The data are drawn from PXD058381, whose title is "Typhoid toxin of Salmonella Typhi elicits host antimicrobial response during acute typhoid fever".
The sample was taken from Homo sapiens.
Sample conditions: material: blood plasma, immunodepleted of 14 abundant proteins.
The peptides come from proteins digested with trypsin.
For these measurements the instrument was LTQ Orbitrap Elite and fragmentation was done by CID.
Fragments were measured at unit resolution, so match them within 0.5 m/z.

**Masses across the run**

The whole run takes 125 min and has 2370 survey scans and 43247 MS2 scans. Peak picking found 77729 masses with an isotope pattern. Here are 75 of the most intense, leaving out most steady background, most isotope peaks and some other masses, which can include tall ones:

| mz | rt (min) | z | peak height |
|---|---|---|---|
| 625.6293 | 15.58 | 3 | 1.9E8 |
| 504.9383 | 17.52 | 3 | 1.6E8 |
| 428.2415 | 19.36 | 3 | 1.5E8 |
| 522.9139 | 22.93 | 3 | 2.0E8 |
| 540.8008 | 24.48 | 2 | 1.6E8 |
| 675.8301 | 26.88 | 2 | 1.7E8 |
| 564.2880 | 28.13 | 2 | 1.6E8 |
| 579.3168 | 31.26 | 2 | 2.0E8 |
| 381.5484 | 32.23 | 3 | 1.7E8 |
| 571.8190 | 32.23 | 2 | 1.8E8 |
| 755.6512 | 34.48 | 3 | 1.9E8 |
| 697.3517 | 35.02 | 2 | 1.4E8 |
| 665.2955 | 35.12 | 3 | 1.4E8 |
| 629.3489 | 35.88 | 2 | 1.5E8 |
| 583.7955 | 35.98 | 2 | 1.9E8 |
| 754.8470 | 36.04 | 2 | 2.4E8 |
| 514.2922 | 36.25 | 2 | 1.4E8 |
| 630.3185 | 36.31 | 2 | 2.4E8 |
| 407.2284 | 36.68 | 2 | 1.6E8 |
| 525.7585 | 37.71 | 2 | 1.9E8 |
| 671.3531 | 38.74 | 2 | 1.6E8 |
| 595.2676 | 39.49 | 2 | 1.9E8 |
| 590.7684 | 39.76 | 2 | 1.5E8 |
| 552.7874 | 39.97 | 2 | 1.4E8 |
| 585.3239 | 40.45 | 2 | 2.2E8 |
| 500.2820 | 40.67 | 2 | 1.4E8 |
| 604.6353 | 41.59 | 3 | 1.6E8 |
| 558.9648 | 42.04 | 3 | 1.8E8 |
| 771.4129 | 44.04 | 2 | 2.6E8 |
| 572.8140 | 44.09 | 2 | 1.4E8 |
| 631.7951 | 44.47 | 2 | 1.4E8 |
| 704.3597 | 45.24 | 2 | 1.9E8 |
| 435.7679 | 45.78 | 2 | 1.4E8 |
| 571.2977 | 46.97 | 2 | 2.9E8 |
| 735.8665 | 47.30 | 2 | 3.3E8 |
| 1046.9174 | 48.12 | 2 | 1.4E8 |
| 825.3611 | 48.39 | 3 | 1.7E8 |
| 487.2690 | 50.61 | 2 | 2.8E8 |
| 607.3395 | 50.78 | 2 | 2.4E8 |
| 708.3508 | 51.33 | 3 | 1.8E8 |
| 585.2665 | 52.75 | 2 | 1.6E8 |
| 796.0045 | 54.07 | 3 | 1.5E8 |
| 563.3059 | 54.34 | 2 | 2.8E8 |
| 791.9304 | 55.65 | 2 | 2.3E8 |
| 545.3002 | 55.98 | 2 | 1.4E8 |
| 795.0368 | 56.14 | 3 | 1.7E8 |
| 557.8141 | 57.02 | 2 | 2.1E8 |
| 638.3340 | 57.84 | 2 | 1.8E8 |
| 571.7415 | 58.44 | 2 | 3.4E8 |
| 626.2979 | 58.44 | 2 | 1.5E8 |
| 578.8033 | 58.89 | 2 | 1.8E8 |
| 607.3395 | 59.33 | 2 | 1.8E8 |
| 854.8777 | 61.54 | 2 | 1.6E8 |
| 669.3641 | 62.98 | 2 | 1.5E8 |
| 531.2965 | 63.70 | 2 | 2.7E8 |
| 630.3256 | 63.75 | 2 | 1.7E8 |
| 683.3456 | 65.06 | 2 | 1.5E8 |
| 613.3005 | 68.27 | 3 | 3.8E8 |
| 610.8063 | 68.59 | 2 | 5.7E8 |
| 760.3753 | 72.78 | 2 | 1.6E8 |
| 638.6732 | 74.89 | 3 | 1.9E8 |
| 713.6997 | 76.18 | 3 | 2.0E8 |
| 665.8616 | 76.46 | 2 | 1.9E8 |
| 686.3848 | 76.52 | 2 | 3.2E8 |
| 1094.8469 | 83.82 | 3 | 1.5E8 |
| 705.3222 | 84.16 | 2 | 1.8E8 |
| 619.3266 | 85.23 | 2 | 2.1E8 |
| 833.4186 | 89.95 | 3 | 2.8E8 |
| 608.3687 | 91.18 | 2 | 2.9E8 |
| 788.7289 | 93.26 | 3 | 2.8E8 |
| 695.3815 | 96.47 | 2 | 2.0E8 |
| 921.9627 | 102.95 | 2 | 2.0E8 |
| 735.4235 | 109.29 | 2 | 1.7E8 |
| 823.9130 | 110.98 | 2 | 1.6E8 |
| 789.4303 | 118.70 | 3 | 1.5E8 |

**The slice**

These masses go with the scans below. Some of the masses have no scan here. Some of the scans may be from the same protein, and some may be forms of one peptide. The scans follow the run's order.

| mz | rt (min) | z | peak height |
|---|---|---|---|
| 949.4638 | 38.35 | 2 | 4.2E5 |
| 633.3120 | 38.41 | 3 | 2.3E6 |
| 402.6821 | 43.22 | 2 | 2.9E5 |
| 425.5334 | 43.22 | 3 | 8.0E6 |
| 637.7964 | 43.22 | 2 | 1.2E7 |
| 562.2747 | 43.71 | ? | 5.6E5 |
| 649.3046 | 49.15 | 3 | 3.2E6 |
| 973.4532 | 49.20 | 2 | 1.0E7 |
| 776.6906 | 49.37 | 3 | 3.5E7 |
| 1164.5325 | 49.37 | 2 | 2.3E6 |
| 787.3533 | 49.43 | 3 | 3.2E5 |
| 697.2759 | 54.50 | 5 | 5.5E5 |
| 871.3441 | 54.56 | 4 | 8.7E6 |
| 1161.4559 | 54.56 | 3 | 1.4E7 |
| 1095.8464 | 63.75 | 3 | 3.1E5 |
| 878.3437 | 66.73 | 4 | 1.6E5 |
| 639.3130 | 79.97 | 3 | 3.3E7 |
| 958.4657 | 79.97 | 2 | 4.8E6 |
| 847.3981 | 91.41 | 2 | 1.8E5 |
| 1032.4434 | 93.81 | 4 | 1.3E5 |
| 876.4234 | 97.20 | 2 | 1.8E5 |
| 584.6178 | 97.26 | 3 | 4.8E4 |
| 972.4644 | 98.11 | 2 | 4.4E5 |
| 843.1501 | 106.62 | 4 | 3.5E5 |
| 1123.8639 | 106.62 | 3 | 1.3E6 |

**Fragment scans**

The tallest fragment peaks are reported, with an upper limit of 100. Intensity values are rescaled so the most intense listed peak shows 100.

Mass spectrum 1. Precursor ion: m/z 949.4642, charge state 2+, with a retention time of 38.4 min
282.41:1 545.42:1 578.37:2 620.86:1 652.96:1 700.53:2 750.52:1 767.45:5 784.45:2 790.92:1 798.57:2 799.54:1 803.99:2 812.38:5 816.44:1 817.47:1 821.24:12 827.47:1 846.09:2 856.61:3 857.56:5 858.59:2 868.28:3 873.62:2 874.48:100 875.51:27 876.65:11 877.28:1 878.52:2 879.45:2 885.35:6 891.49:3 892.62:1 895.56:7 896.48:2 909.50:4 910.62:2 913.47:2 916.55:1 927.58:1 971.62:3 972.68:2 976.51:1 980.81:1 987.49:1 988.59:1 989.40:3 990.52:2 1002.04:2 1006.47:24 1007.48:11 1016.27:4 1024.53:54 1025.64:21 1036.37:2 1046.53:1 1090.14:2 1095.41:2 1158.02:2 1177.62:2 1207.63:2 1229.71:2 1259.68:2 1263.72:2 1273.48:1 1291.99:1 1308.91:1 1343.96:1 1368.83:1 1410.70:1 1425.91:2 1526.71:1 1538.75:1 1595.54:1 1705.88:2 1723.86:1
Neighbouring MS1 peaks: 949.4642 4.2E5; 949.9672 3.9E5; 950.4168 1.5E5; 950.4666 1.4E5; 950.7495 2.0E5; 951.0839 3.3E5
What each peak is:
874.48	y8
989.40	y9 +N(deam)
821.24	y15++
885.35	y16++ +Q
909.50	b8
1024.53	b9 +N(deam)
798.57	b15++
856.61	y8-H2O
857.56	y8-NH3
971.62	y9-H2O
891.49	b8-H2O
1006.47	b9-H2O
858.59	y8-NH3 iso1
875.51	y8 iso1
910.62	b8 iso1
972.68	y9-H2O iso1
990.52	y9 iso1
1025.64	b9 iso1
Rank 1: EQPPSLTRN(deam)GPLSC(cam)GQR (0.99)
Source protein: Coagulation factor XII (F12, P00748)

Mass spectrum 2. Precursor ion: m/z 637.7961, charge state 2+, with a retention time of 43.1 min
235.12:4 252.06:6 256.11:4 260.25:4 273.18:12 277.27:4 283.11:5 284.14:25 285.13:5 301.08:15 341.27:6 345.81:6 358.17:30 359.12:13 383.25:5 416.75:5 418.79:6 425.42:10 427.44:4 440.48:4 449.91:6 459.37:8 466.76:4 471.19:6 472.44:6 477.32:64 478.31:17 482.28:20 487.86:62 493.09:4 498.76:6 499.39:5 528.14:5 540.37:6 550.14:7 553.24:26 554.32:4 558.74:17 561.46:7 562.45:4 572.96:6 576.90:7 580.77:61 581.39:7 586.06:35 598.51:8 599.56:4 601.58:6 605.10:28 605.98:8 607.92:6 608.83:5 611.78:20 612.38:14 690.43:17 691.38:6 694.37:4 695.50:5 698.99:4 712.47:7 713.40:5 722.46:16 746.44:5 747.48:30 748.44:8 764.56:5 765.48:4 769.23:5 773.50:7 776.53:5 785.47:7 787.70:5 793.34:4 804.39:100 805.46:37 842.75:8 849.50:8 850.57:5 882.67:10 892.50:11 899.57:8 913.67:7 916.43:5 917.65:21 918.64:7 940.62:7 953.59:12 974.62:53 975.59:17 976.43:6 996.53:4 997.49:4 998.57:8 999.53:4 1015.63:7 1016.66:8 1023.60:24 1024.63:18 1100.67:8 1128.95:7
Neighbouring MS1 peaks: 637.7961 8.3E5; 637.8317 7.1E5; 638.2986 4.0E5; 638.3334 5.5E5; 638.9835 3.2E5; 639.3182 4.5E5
What each peak is:
482.28	y3 +FC(cam)R
553.24	y4 +A
690.43	y5 +H
747.48	y6 +G
804.39	y7 +G
917.65	y8 +L
459.37	y8++
974.62	y9 +G
487.86	y9++
580.77	y10++ +W
301.08	b2 +NW
358.17	b3 +G
722.46	b7
793.34	b8 +A
940.62	b9 +F
1100.67	b10 +C(cam)
283.11	b2-H2O
284.14	b2-NH3
341.27	b3-NH3
776.53	b8-NH3
273.18	a2
554.32	y4 iso1
691.38	y5 iso1
748.44	y6 iso1
805.46	y7 iso1
918.64	y8 iso1
975.59	y9 iso1
Rank 1: NWGLGGHAFC(cam)R (0.99)
Source protein: Coagulation factor XII (F12, P00748)

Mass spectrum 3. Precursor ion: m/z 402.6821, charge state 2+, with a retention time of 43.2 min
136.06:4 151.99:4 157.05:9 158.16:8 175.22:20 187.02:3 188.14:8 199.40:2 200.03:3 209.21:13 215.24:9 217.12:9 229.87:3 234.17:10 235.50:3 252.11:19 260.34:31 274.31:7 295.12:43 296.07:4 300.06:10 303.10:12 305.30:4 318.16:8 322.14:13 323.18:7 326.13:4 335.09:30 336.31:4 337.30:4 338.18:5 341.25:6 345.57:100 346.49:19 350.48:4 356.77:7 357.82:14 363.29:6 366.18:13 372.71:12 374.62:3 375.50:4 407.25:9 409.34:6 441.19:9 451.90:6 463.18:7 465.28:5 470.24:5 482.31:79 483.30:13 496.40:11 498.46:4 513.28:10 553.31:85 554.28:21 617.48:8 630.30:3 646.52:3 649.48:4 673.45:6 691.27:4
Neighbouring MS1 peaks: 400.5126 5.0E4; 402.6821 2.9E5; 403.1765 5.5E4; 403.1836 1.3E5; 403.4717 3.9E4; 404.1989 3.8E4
Relative to scan 2, the neutral mass is about 470.23 Da lighter. The two peak together, so the shorter may have broken off the longer in the ion source. Recurring here: that scan's y3 and y4. Moved by the same mass, divided by the ion's charge: that scan's b7 to 252.11 (b3 here), b9 to 470.24 (b5 here), b10 to 630.30 (b6 here), y10++ to 345.57 (y5++ here).
What each peak is:
175.22	y1 +R
335.09	y2 +C(cam)
482.31	y3 +F
553.31	y4 +A
345.57	y5++ +H
252.11	b3 +GGH
470.24	b5 +AF
630.30	b6 +C(cam)
157.05	y1-H2O
318.16	y2-NH3
465.28	y3-NH3
234.17	b3-H2O
305.30	b4-H2O
483.30	y3 iso1
554.28	y4 iso1
Rank 1: GGHAFC(cam)R (0.99)
Source protein: Coagulation factor XII (F12, P00748)

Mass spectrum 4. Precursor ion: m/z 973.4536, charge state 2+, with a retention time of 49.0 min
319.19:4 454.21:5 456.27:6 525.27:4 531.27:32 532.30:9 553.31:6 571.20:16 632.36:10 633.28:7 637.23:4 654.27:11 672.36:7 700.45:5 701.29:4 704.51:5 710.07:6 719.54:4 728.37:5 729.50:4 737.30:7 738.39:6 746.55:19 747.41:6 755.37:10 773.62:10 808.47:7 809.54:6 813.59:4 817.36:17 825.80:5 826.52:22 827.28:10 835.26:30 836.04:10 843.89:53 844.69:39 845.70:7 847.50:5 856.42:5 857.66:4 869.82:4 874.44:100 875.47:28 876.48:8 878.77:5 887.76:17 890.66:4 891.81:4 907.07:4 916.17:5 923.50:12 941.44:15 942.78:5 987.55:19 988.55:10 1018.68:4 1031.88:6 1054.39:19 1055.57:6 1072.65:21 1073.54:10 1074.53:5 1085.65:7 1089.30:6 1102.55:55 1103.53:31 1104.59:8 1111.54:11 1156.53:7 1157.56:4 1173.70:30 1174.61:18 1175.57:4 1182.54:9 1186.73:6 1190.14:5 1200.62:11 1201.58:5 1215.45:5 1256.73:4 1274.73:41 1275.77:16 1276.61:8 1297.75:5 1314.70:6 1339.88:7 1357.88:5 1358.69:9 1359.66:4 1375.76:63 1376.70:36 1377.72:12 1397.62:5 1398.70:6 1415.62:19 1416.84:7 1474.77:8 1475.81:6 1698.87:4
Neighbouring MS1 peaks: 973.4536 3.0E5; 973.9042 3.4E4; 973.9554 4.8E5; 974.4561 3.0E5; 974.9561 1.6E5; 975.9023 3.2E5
What each peak is:
319.19	y3 +ATK
531.27	y5 +PD
632.36	y6 +T
746.55	y7 +N
817.36	y8 +A
874.44	y9 +G
987.55	y10 +I
1102.55	y11 +D
1173.70	y12 +A
1274.73	y13 +T
1375.76	y14 +T
1474.77	y15 +V
843.89	y17++ +PD
887.76	y18++ +S
571.20	b6
672.36	b7 +T
773.62	b8 +T
1072.65	b11 +ADI
1200.62	b13 +GA
1314.70	b14 +N
1415.62	b15 +T
1698.87	b18 +PDA
728.37	y7-H2O
856.42	y9-H2O
1156.53	y12-NH3
1256.73	y13-H2O
1358.69	y14-NH3
454.21	b5-H2O
553.31	b6-H2O
654.27	b7-H2O
755.37	b8-H2O
826.52	b9-H2O
941.44	b10-H2O
1054.39	b11-H2O
1111.54	b12-H2O
1182.54	b13-H2O
1397.62	b15-H2O
1398.70	b15-NH3
532.30	y5 iso1
747.41	y7 iso1
875.47	y9 iso1
988.55	y10 iso1
1055.57	b11-H2O iso1
1073.54	b11 iso1
1103.53	y11 iso1
1157.56	y12-NH3 iso1
1174.61	y12 iso1
1201.58	b13 iso1
1275.77	y13 iso1
1359.66	y14-NH3 iso1
1376.70	y14 iso1
1475.81	y15 iso1
Rank 1: DGSPDVTTADIGANTPDATK (0.99)
Source protein: N-acetylmuramoyl-L-alanine amidase (PGLYRP2, Q96PD5)

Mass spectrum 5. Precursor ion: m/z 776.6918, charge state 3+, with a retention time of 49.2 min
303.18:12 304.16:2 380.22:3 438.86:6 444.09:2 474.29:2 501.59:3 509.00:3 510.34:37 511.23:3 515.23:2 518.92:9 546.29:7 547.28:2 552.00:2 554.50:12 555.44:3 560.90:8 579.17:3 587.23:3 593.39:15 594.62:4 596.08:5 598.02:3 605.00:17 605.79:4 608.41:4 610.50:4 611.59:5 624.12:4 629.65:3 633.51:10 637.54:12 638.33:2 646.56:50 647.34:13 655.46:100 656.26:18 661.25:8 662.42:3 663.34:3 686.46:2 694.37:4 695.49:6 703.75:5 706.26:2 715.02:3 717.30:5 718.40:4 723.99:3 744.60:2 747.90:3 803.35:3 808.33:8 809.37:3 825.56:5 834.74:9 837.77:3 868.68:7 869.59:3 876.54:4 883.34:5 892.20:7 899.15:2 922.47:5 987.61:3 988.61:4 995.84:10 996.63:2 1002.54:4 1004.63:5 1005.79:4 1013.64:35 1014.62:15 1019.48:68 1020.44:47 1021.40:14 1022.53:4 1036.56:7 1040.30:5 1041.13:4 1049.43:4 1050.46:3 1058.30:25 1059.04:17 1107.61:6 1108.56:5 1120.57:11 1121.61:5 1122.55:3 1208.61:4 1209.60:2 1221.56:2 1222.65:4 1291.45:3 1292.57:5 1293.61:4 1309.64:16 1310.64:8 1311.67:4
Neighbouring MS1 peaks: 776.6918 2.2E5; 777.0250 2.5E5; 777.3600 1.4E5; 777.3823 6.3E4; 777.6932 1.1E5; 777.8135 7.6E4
What each peak is:
303.18	y2 +QR
546.29	y4 +QD
661.25	y5 +D
808.33	y6 +F
922.47	y7 +N
1019.48	y8 +P
510.34	y8++
1120.57	y9 +T
1221.56	y10 +T
1292.57	y11 +A
1058.30	y18++
593.39	b6
876.54	b8 +PW
1036.56	b9 +C(cam)
518.92	b9++
1107.61	b10 +A
554.50	b10++
1208.61	b11 +T
605.00	b11++
1309.64	b12 +T
655.46	b12++
834.74	b15++ +PNF
1013.64	b18++ +DQD
646.56	b12-H2O++ or y11++
547.28	y4 iso1
809.37	y6 iso1
1020.44	y8 iso1
1108.56	b10 iso1
1121.61	y9 iso1
1209.60	b11 iso1
1293.61	y11 iso1
1310.64	b12 iso1
Rank 1: GRPGPQPWC(cam)ATTPNFDQDQR (0.99)
Source protein: Coagulation factor XII (F12, P00748)

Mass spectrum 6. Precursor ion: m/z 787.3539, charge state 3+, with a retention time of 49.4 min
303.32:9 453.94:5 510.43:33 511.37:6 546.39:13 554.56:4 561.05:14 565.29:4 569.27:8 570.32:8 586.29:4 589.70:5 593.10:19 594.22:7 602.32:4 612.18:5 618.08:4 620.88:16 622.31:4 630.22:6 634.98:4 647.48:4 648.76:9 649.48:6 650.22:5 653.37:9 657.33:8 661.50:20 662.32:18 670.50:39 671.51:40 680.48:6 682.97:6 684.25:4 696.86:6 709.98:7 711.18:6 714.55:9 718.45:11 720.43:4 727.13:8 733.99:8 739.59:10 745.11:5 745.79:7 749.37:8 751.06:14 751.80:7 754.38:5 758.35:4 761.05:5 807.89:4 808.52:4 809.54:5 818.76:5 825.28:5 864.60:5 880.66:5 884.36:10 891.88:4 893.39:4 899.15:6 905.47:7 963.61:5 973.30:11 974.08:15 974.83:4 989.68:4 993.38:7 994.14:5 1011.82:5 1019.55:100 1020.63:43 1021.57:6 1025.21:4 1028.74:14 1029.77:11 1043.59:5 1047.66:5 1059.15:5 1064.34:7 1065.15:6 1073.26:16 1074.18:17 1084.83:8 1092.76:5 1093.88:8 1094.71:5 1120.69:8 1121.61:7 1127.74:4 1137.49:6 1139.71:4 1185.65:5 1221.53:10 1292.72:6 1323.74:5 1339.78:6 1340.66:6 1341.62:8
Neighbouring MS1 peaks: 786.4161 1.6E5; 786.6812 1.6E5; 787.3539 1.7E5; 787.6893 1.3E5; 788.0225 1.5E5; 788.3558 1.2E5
Relative to scan 5, this peptide measures about 31.99 Da heavier. The peaks in common include scan 5's y4, y5, y6, y8, y8++, y9, y10 and y11. Shifted by that mass, divided by the ion's charge: that scan's b10 to 1139.71, b11++ to 620.88, b12 to 1341.62, b12++ to 671.51, y18++ to 1074.18.
What each peak is:
303.32	y2 +QR
546.39	y4 +QD
661.50	y5 +D
808.52	y6 +F
1019.55	y8 +PN
510.43	y8++
1120.69	y9 +T
561.05	y9++
1221.53	y10 +T
1292.72	y11 +A
884.36	y14++ +PW(diox)C(cam)
1074.18	y18++
1139.71	b10
620.88	b11++ +T
1341.62	b12 +T
671.51	b12++
1020.63	y8 iso1
Rank 1: GRPGPQPW(diox)C(cam)ATTPNFDQDQR (0.85)
Source protein: Coagulation factor XII (F12, P00748)

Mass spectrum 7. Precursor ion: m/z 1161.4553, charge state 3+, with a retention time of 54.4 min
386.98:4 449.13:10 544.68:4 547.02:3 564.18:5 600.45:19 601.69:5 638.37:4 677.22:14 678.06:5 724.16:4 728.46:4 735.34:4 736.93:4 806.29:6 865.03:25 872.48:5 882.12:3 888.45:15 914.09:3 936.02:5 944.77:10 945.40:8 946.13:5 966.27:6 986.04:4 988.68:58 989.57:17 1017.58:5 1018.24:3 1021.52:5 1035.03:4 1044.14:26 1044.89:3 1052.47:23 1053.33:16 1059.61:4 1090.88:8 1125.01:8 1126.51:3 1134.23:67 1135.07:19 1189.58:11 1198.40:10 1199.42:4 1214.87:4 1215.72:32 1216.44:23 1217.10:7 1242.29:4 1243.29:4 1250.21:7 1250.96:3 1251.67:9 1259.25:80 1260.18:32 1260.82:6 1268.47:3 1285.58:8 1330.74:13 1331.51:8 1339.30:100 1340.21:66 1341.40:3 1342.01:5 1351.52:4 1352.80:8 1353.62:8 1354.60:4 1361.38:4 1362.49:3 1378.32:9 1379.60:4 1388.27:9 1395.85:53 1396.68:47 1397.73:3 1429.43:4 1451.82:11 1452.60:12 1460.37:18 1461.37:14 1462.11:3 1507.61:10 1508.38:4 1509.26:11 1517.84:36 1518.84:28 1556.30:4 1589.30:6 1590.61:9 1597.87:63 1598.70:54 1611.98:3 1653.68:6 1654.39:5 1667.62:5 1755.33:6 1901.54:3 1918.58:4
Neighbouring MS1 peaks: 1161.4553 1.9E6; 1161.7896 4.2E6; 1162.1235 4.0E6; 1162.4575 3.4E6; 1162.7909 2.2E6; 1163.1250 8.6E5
What each peak is:
600.45	y5
728.46	y6 +K
888.45	y7 +C(cam)
1017.58	y8 +E
1189.58	y10 +TA
1352.80	y11 +Y
677.22	y11++
865.03	y14++ +C(cam)TD
944.77	y15++ +C(cam)
988.68	y16++ +S
1052.47	y17++ +Q
1134.23	y18++ +Y
1215.72	y19++ +Y
1259.25	y20++ +S
1339.30	y21++ +C(cam)
1395.85	y22++ +L
1460.37	y23++ +E
1517.84	y24++ +D
1597.87	y25++ +C(cam)
449.13	b3 +C(cam)QC(cam)
564.18	b4 +D
806.29	b6 +EL
966.27	b7 +C(cam)
1216.44	b9 +SY
1379.60	b10 +Y
1507.61	b11 +Q
1378.32	b21++
1361.38	b10-H2O
1198.40	b9-H2O or b18++
1353.62	y11 iso1
Rank 1: C(cam)QC(cam)DELC(cam)SYYQSC(cam)C(cam)TDYTAEC(cam)KPQVTR (0.99)
Source protein: Vitronectin (VTN, P04004)

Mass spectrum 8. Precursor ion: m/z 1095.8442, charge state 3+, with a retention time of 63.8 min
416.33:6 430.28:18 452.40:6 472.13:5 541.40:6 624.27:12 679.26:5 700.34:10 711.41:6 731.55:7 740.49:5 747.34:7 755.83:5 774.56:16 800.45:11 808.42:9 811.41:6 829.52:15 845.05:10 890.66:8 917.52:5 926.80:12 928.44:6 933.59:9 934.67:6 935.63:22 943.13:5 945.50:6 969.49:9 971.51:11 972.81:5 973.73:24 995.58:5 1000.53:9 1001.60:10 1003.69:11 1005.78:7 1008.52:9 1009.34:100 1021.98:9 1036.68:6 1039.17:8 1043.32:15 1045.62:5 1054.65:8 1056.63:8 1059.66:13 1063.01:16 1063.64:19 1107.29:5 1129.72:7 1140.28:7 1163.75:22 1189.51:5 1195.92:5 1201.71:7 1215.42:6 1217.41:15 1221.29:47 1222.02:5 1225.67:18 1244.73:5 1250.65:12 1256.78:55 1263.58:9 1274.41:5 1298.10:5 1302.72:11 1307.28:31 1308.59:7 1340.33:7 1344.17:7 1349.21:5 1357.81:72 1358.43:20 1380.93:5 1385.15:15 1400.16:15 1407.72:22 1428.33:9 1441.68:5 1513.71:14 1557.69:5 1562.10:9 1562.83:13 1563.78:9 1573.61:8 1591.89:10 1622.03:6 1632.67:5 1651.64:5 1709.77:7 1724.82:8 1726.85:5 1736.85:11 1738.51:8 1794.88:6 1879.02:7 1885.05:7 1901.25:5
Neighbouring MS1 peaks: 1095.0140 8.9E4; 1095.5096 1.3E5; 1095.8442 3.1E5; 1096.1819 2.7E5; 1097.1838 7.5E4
What each peak is:
430.28	y4
829.52	y8
928.44	y9 +V
935.63	y18++
624.27	y18+++
1043.32	y20++ +NT
1107.29	y22++ +GA
1163.75	y23++ +I
1221.29	y24++ +D
1256.78	y25++ +A
1307.28	y26++ +T
1513.71	y30++
1009.34	y30+++
472.13	b5
1129.72	b12
1428.33	b29++
811.41	y8-H2O
1357.81	y13 or y27++
Rank 1: DGSPDVTTADIGANTPDATKGC(cam)PDVQASLPDAK selected as M+1 (0.35); alternatively DGSPDVTTADIGAN(deam)TPDATKGC(cam)PDVQASLPDAK (0.30)
The extra dalton could be deamidation or an isotope peak.
Source protein: N-acetylmuramoyl-L-alanine amidase (PGLYRP2, Q96PD5), if the peptide is right

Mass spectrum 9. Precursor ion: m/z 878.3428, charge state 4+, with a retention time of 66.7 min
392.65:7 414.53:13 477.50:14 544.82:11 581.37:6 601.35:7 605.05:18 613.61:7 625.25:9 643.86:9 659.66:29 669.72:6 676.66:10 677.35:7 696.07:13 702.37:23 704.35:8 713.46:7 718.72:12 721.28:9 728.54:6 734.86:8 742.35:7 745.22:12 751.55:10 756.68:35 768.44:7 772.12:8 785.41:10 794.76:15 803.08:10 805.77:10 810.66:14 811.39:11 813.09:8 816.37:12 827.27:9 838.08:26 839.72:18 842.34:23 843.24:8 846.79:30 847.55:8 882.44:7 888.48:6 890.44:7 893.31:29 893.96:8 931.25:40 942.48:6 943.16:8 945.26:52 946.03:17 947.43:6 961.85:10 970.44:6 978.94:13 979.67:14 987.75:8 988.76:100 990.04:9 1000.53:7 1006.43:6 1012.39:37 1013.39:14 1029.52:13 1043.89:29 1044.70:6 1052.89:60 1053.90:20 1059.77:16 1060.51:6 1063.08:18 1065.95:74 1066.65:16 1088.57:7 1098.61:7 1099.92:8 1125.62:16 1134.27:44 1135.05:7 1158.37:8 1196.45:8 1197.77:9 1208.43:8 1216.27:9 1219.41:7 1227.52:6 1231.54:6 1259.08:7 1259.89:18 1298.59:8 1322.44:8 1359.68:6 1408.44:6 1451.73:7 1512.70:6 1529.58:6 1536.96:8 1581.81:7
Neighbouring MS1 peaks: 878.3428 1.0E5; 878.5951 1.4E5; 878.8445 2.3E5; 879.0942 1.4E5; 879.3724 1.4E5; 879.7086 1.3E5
Against scan 7, this peptide measures about 28.00 Da heavier. Shared peaks include that scan's y6, y7, y15++, y16++, y17++, y18++ and y20++.
What each peak is:
728.54	y6
888.48	y7 +C(cam)
1088.57	y9 +AE
544.82	y9++
945.26	y15++
988.76	y16++ +S
659.66	y16+++
1052.89	y17++ +Q
702.37	y17+++
1134.27	y18++ +Y
756.68	y18+++
1259.08	y20++ +SY
893.31	y21+++ +C(cam)
1012.39	y24+++ +DEL
721.28	b5
1000.53	y8-NH3
Rank 1: (fo)-C(cam)QC(cam)DELC(cam)SYYQSC(cam)C(cam)TDYTAEC(cam)KPQVTR (0.60)
Source protein: Vitronectin (VTN, P04004), if the peptide is right

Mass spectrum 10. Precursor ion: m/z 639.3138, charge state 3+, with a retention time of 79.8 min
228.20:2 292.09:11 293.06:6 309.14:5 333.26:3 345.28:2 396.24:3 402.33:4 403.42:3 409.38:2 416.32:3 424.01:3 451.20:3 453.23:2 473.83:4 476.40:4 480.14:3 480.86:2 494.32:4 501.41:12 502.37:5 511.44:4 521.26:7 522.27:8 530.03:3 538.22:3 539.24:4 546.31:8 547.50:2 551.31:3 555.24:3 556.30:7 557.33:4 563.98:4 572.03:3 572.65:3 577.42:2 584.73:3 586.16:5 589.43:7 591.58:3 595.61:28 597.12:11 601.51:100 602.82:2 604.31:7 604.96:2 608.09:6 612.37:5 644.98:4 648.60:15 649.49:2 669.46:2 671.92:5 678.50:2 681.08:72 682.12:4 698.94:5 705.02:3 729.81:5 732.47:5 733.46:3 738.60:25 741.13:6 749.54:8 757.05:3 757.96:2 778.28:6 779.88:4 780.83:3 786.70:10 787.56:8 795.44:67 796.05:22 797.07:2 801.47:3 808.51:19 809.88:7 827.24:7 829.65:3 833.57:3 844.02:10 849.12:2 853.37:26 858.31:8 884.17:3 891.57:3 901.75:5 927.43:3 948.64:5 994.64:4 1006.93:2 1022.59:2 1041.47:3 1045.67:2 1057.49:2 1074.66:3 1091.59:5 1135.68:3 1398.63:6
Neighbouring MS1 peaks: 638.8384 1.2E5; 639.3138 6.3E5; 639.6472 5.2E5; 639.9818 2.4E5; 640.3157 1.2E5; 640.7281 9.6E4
What each peak is:
402.33	y3 +LNR
501.41	y4 +V
648.60	y5 +F
808.51	y6 +C(cam)
994.64	y7 +W
681.08	y10++ +IRP
738.60	y11++ +D
795.44	y12++ +N
853.37	y13++ +D
601.51	y14+++ +P
556.30	b5
669.46	b6 +I
786.70	y12-H2O++
844.02	y13-H2O++
595.61	y14-H2O+++
649.49	y5 iso1
Rank 1: NPDNDIRPWC(cam)FVLNR (0.99)
Source protein: Coagulation factor XII (F12, P00748)

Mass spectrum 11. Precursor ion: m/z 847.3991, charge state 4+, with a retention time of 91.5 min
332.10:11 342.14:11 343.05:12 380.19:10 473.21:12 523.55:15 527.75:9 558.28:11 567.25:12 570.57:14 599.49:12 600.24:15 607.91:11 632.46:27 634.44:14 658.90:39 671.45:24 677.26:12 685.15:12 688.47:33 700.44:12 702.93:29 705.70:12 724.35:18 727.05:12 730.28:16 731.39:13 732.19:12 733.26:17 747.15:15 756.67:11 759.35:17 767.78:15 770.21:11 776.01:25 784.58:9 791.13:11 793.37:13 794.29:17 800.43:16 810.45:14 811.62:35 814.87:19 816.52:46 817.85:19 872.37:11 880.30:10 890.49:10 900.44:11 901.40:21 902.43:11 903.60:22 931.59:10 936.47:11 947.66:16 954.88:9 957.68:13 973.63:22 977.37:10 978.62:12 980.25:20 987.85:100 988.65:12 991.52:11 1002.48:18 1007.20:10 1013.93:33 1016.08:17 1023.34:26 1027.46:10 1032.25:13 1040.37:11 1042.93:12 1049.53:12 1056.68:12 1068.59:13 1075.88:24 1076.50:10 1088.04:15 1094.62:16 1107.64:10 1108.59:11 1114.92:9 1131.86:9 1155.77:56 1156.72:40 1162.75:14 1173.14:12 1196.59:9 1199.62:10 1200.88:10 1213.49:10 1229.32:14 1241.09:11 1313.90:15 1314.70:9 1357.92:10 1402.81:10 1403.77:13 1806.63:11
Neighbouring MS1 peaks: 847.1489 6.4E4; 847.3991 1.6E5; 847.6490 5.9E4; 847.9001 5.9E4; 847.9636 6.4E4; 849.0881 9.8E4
What each peak is:
473.21	y4
688.47	y6 +TN
759.35	y7 +A
816.52	y8 +G
1076.50	y10 +M(ox)L
1213.49	y11 +H
903.60	y17++
987.85	y19++ +PA
658.90	y19+++
1023.34	y20++ +A
901.40	b7
1155.77	b21++
1229.32	b22++ +M(ox)
1196.59	y11-NH3
671.45	y6-NH3 or b11++
902.43	b7 iso1
Rank 1: QPYSYDFPEDVAPALGTSFSHM(ox)LGATNPTQK selected as M+1 (0.90)
Source protein: Complement C2 (C2, P06681)

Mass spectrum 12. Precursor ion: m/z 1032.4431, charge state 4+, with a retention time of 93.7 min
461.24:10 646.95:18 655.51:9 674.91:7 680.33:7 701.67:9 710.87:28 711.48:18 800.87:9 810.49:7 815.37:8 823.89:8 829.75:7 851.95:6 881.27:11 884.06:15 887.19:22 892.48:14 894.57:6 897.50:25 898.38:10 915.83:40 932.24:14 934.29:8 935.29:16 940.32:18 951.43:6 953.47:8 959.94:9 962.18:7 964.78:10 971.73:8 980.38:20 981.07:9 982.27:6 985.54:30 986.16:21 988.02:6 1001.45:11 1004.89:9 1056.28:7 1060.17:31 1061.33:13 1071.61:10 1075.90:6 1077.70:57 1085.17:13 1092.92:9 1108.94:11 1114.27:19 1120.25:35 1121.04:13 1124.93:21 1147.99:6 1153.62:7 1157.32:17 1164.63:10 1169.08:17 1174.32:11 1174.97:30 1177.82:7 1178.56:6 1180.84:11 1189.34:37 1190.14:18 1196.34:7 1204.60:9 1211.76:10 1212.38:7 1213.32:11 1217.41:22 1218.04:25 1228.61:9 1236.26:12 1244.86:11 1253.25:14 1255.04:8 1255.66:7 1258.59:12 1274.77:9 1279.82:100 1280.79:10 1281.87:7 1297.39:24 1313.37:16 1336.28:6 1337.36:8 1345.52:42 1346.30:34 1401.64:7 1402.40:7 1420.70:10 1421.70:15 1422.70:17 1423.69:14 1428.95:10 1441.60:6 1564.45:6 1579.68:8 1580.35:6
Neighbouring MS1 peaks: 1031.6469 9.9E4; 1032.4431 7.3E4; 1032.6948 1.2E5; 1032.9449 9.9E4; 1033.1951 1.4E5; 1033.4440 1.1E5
What each peak is: no ion series assigned
Rank 1: unidentified

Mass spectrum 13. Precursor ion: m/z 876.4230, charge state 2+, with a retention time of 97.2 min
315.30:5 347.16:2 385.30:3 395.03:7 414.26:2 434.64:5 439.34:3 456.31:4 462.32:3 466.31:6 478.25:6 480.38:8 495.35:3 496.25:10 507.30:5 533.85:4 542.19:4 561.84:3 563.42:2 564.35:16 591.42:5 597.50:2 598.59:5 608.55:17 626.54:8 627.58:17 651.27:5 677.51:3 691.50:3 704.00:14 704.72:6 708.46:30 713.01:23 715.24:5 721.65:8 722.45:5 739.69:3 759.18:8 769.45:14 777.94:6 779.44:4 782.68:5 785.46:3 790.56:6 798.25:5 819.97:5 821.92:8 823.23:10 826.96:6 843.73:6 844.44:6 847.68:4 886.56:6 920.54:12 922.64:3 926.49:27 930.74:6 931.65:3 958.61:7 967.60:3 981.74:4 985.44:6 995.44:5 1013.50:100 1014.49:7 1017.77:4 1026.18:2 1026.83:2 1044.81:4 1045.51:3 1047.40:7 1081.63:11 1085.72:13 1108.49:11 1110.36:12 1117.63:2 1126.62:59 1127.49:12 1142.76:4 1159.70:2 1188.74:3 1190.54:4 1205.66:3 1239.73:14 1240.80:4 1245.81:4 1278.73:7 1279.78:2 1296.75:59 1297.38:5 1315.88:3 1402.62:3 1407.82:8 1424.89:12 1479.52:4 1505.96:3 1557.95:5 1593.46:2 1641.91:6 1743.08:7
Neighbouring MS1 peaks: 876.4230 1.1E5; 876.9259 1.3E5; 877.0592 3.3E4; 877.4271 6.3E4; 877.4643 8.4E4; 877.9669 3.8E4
What each peak is:
507.30	y4
564.35	y5 +G
651.27	y6 +S
708.46	y7 +G
926.49	y8 +W(diox)
1013.50	y9 +S
1126.62	y10 +I
1239.73	y11 +I
1296.75	y12 +G
1424.89	y13 +Q
713.01	y13++
769.45	y14++ +L
626.54	b6
739.69	b7 +I
1044.81	b9 +SW(diox)
1188.74	b11 +GS
1245.81	b12 +G
995.44	y9-H2O
1278.73	y12-H2O
1407.82	y13-NH3
704.00	y13-H2O++
439.34	b4-NH3
495.35	b5-H2O
608.55	b6-H2O
721.65	b7-H2O
598.59	a6
722.45	b7-H2O iso1
1014.49	y9 iso1
1127.49	y10 iso1
1240.80	y11 iso1
Rank 1: LTLQGIISW(diox)GSGC(cam)GDR (0.90)
Source protein: Coagulation factor XII (F12, P00748)

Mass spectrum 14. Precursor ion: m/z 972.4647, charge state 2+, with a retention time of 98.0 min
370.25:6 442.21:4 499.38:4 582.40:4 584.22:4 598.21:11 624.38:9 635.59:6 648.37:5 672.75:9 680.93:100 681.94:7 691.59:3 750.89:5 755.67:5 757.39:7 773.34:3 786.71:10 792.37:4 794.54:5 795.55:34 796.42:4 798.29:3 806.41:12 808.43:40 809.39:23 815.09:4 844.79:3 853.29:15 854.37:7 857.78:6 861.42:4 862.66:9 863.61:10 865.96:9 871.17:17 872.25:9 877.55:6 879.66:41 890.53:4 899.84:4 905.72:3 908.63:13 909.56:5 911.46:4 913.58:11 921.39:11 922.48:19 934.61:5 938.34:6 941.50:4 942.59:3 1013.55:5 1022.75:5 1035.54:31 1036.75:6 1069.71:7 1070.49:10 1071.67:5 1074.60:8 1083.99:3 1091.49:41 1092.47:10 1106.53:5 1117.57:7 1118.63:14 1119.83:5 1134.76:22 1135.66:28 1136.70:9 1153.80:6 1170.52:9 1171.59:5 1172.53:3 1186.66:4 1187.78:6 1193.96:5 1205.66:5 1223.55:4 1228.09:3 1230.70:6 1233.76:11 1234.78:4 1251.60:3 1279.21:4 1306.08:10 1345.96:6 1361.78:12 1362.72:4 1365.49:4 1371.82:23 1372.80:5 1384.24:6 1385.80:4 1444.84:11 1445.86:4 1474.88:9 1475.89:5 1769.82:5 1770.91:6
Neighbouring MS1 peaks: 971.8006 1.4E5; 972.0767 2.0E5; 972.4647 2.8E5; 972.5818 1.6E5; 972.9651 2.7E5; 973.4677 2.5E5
Against scan 10, the neutral mass is about 28.00 Da heavier. Shared peaks include that scan's y5, y6, y10++ and y12++. Moved by the same mass: scan 10's b5 to 584.22.
What each peak is:
648.37	y5
808.43	y6 +C(cam)
1091.49	y8 +PW
624.38	y9++ +R
680.93	y10++ +I
795.55	y12++ +ND
584.22	b5
853.29	b7 +IR
1769.82	b14
1118.63	b9-H2O
922.48	a8
809.39	y6 iso1
854.37	b7 iso1
1092.47	y8 iso1
1119.83	b9-H2O iso1
1770.91	b14 iso1
Rank 1: (fo)-NPDNDIRPWC(cam)FVLNR (0.80)
Source protein: Coagulation factor XII (F12, P00748), if the peptide is right

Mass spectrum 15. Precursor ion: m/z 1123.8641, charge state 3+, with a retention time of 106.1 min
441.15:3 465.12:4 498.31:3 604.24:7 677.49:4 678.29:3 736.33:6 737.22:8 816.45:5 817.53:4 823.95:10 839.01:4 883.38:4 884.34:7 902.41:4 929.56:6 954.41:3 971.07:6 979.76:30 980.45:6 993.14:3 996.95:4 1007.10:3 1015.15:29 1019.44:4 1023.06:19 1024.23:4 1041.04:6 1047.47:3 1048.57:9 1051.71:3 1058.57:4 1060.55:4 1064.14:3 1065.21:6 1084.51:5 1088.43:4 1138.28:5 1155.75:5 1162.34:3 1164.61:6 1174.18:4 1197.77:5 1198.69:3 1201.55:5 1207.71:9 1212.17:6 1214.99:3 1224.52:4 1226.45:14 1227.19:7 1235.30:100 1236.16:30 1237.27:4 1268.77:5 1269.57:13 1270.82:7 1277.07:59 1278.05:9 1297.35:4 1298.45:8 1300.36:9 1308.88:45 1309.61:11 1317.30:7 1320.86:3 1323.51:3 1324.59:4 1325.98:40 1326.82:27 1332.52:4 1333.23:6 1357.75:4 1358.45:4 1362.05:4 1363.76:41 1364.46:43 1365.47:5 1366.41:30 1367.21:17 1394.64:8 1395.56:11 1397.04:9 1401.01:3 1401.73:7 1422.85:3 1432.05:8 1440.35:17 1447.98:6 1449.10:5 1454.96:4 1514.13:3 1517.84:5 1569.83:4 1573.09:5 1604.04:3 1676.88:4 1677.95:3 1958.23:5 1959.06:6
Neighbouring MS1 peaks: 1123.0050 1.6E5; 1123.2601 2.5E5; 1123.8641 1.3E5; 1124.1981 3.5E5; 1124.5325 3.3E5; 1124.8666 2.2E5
What each peak is:
816.45	y8
929.56	y9 +L
1060.55	y10 +M
1197.77	y11 +H
1676.88	y16
979.76	y19++ +PAL
1015.15	y20++ +A
1235.30	y24++
823.95	y24+++
1308.88	y25++ +F
1366.41	y26++ +D
1447.98	y27++ +Y
1155.75	b21++
736.33	b6-H2O
737.22	b6-NH3
883.38	b7-H2O
884.34	b7-NH3
980.45	b8-H2O
1224.52	b10-H2O
1323.51	b11-H2O
1324.59	b11-NH3
1394.64	b12-H2O
1395.56	b12-NH3
1440.35	b27-H2O++
1226.45	y24-H2O++ or y24-NH3++
1198.69	y11 iso1
1677.95	y16 iso1
Rank 1: QPYSYDFPEDVAPALGTSFSHMLGATNPTQK (0.99)
Source protein: Complement C2 (C2, P06681)

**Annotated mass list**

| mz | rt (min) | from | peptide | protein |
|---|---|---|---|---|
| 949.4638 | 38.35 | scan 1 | EQPPSLTRN(deam)GPLSC(cam)GQR | F12 |
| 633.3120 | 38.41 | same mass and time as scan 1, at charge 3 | EQPPSLTRN(deam)GPLSC(cam)GQR | F12 |
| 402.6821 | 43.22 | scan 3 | GGHAFC(cam)R | F12 |
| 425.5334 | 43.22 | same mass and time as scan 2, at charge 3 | NWGLGGHAFC(cam)R | F12 |
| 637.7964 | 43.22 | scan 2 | NWGLGGHAFC(cam)R | F12 |
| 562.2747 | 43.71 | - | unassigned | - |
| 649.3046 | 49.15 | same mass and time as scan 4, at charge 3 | DGSPDVTTADIGANTPDATK | PGLYRP2 |
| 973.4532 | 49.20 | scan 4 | DGSPDVTTADIGANTPDATK | PGLYRP2 |
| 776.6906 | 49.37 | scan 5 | GRPGPQPWC(cam)ATTPNFDQDQR | F12 |
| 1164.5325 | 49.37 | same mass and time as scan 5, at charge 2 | GRPGPQPWC(cam)ATTPNFDQDQR | F12 |
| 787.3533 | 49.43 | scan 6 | GRPGPQPW(diox)C(cam)ATTPNFDQDQR | F12 |
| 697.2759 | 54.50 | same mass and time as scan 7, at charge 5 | C(cam)QC(cam)DELC(cam)SYYQSC(cam)C(cam)TDYTAEC(cam)KPQVTR | VTN |
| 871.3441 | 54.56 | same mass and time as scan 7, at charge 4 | C(cam)QC(cam)DELC(cam)SYYQSC(cam)C(cam)TDYTAEC(cam)KPQVTR | VTN |
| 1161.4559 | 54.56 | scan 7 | C(cam)QC(cam)DELC(cam)SYYQSC(cam)C(cam)TDYTAEC(cam)KPQVTR | VTN |
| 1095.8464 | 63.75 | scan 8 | DGSPDVTTADIGANTPDATKGC(cam)PDVQASLPDAK selected as M+1 (only a guess) | PGLYRP2, if the peptide is right |
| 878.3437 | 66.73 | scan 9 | (fo)-C(cam)QC(cam)DELC(cam)SYYQSC(cam)C(cam)TDYTAEC(cam)KPQVTR (uncertain) | VTN, if the peptide is right |
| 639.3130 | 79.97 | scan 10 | NPDNDIRPWC(cam)FVLNR | F12 |
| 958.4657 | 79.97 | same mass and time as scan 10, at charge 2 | NPDNDIRPWC(cam)FVLNR | F12 |
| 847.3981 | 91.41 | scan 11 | QPYSYDFPEDVAPALGTSFSHM(ox)LGATNPTQK selected as M+1 | C2 |
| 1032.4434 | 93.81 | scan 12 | unassigned | - |
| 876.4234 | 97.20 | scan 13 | LTLQGIISW(diox)GSGC(cam)GDR | F12 |
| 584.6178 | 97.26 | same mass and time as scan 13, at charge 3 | LTLQGIISW(diox)GSGC(cam)GDR | F12 |
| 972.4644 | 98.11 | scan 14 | (fo)-NPDNDIRPWC(cam)FVLNR (uncertain) | F12, if the peptide is right |
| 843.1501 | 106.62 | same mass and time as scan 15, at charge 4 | QPYSYDFPEDVAPALGTSFSHMLGATNPTQK | C2 |
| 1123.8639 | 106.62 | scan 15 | QPYSYDFPEDVAPALGTSFSHMLGATNPTQK | C2 |

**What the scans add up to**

- Scans 1, 2, 3, 5, 6, 10 and 13: 6 peptides of Coagulation factor XII (F12, P00748). These scans cover residues 65-84, 257-282, 346-362 and 578-593 of its 615 residues. Scan 14 may belong here too.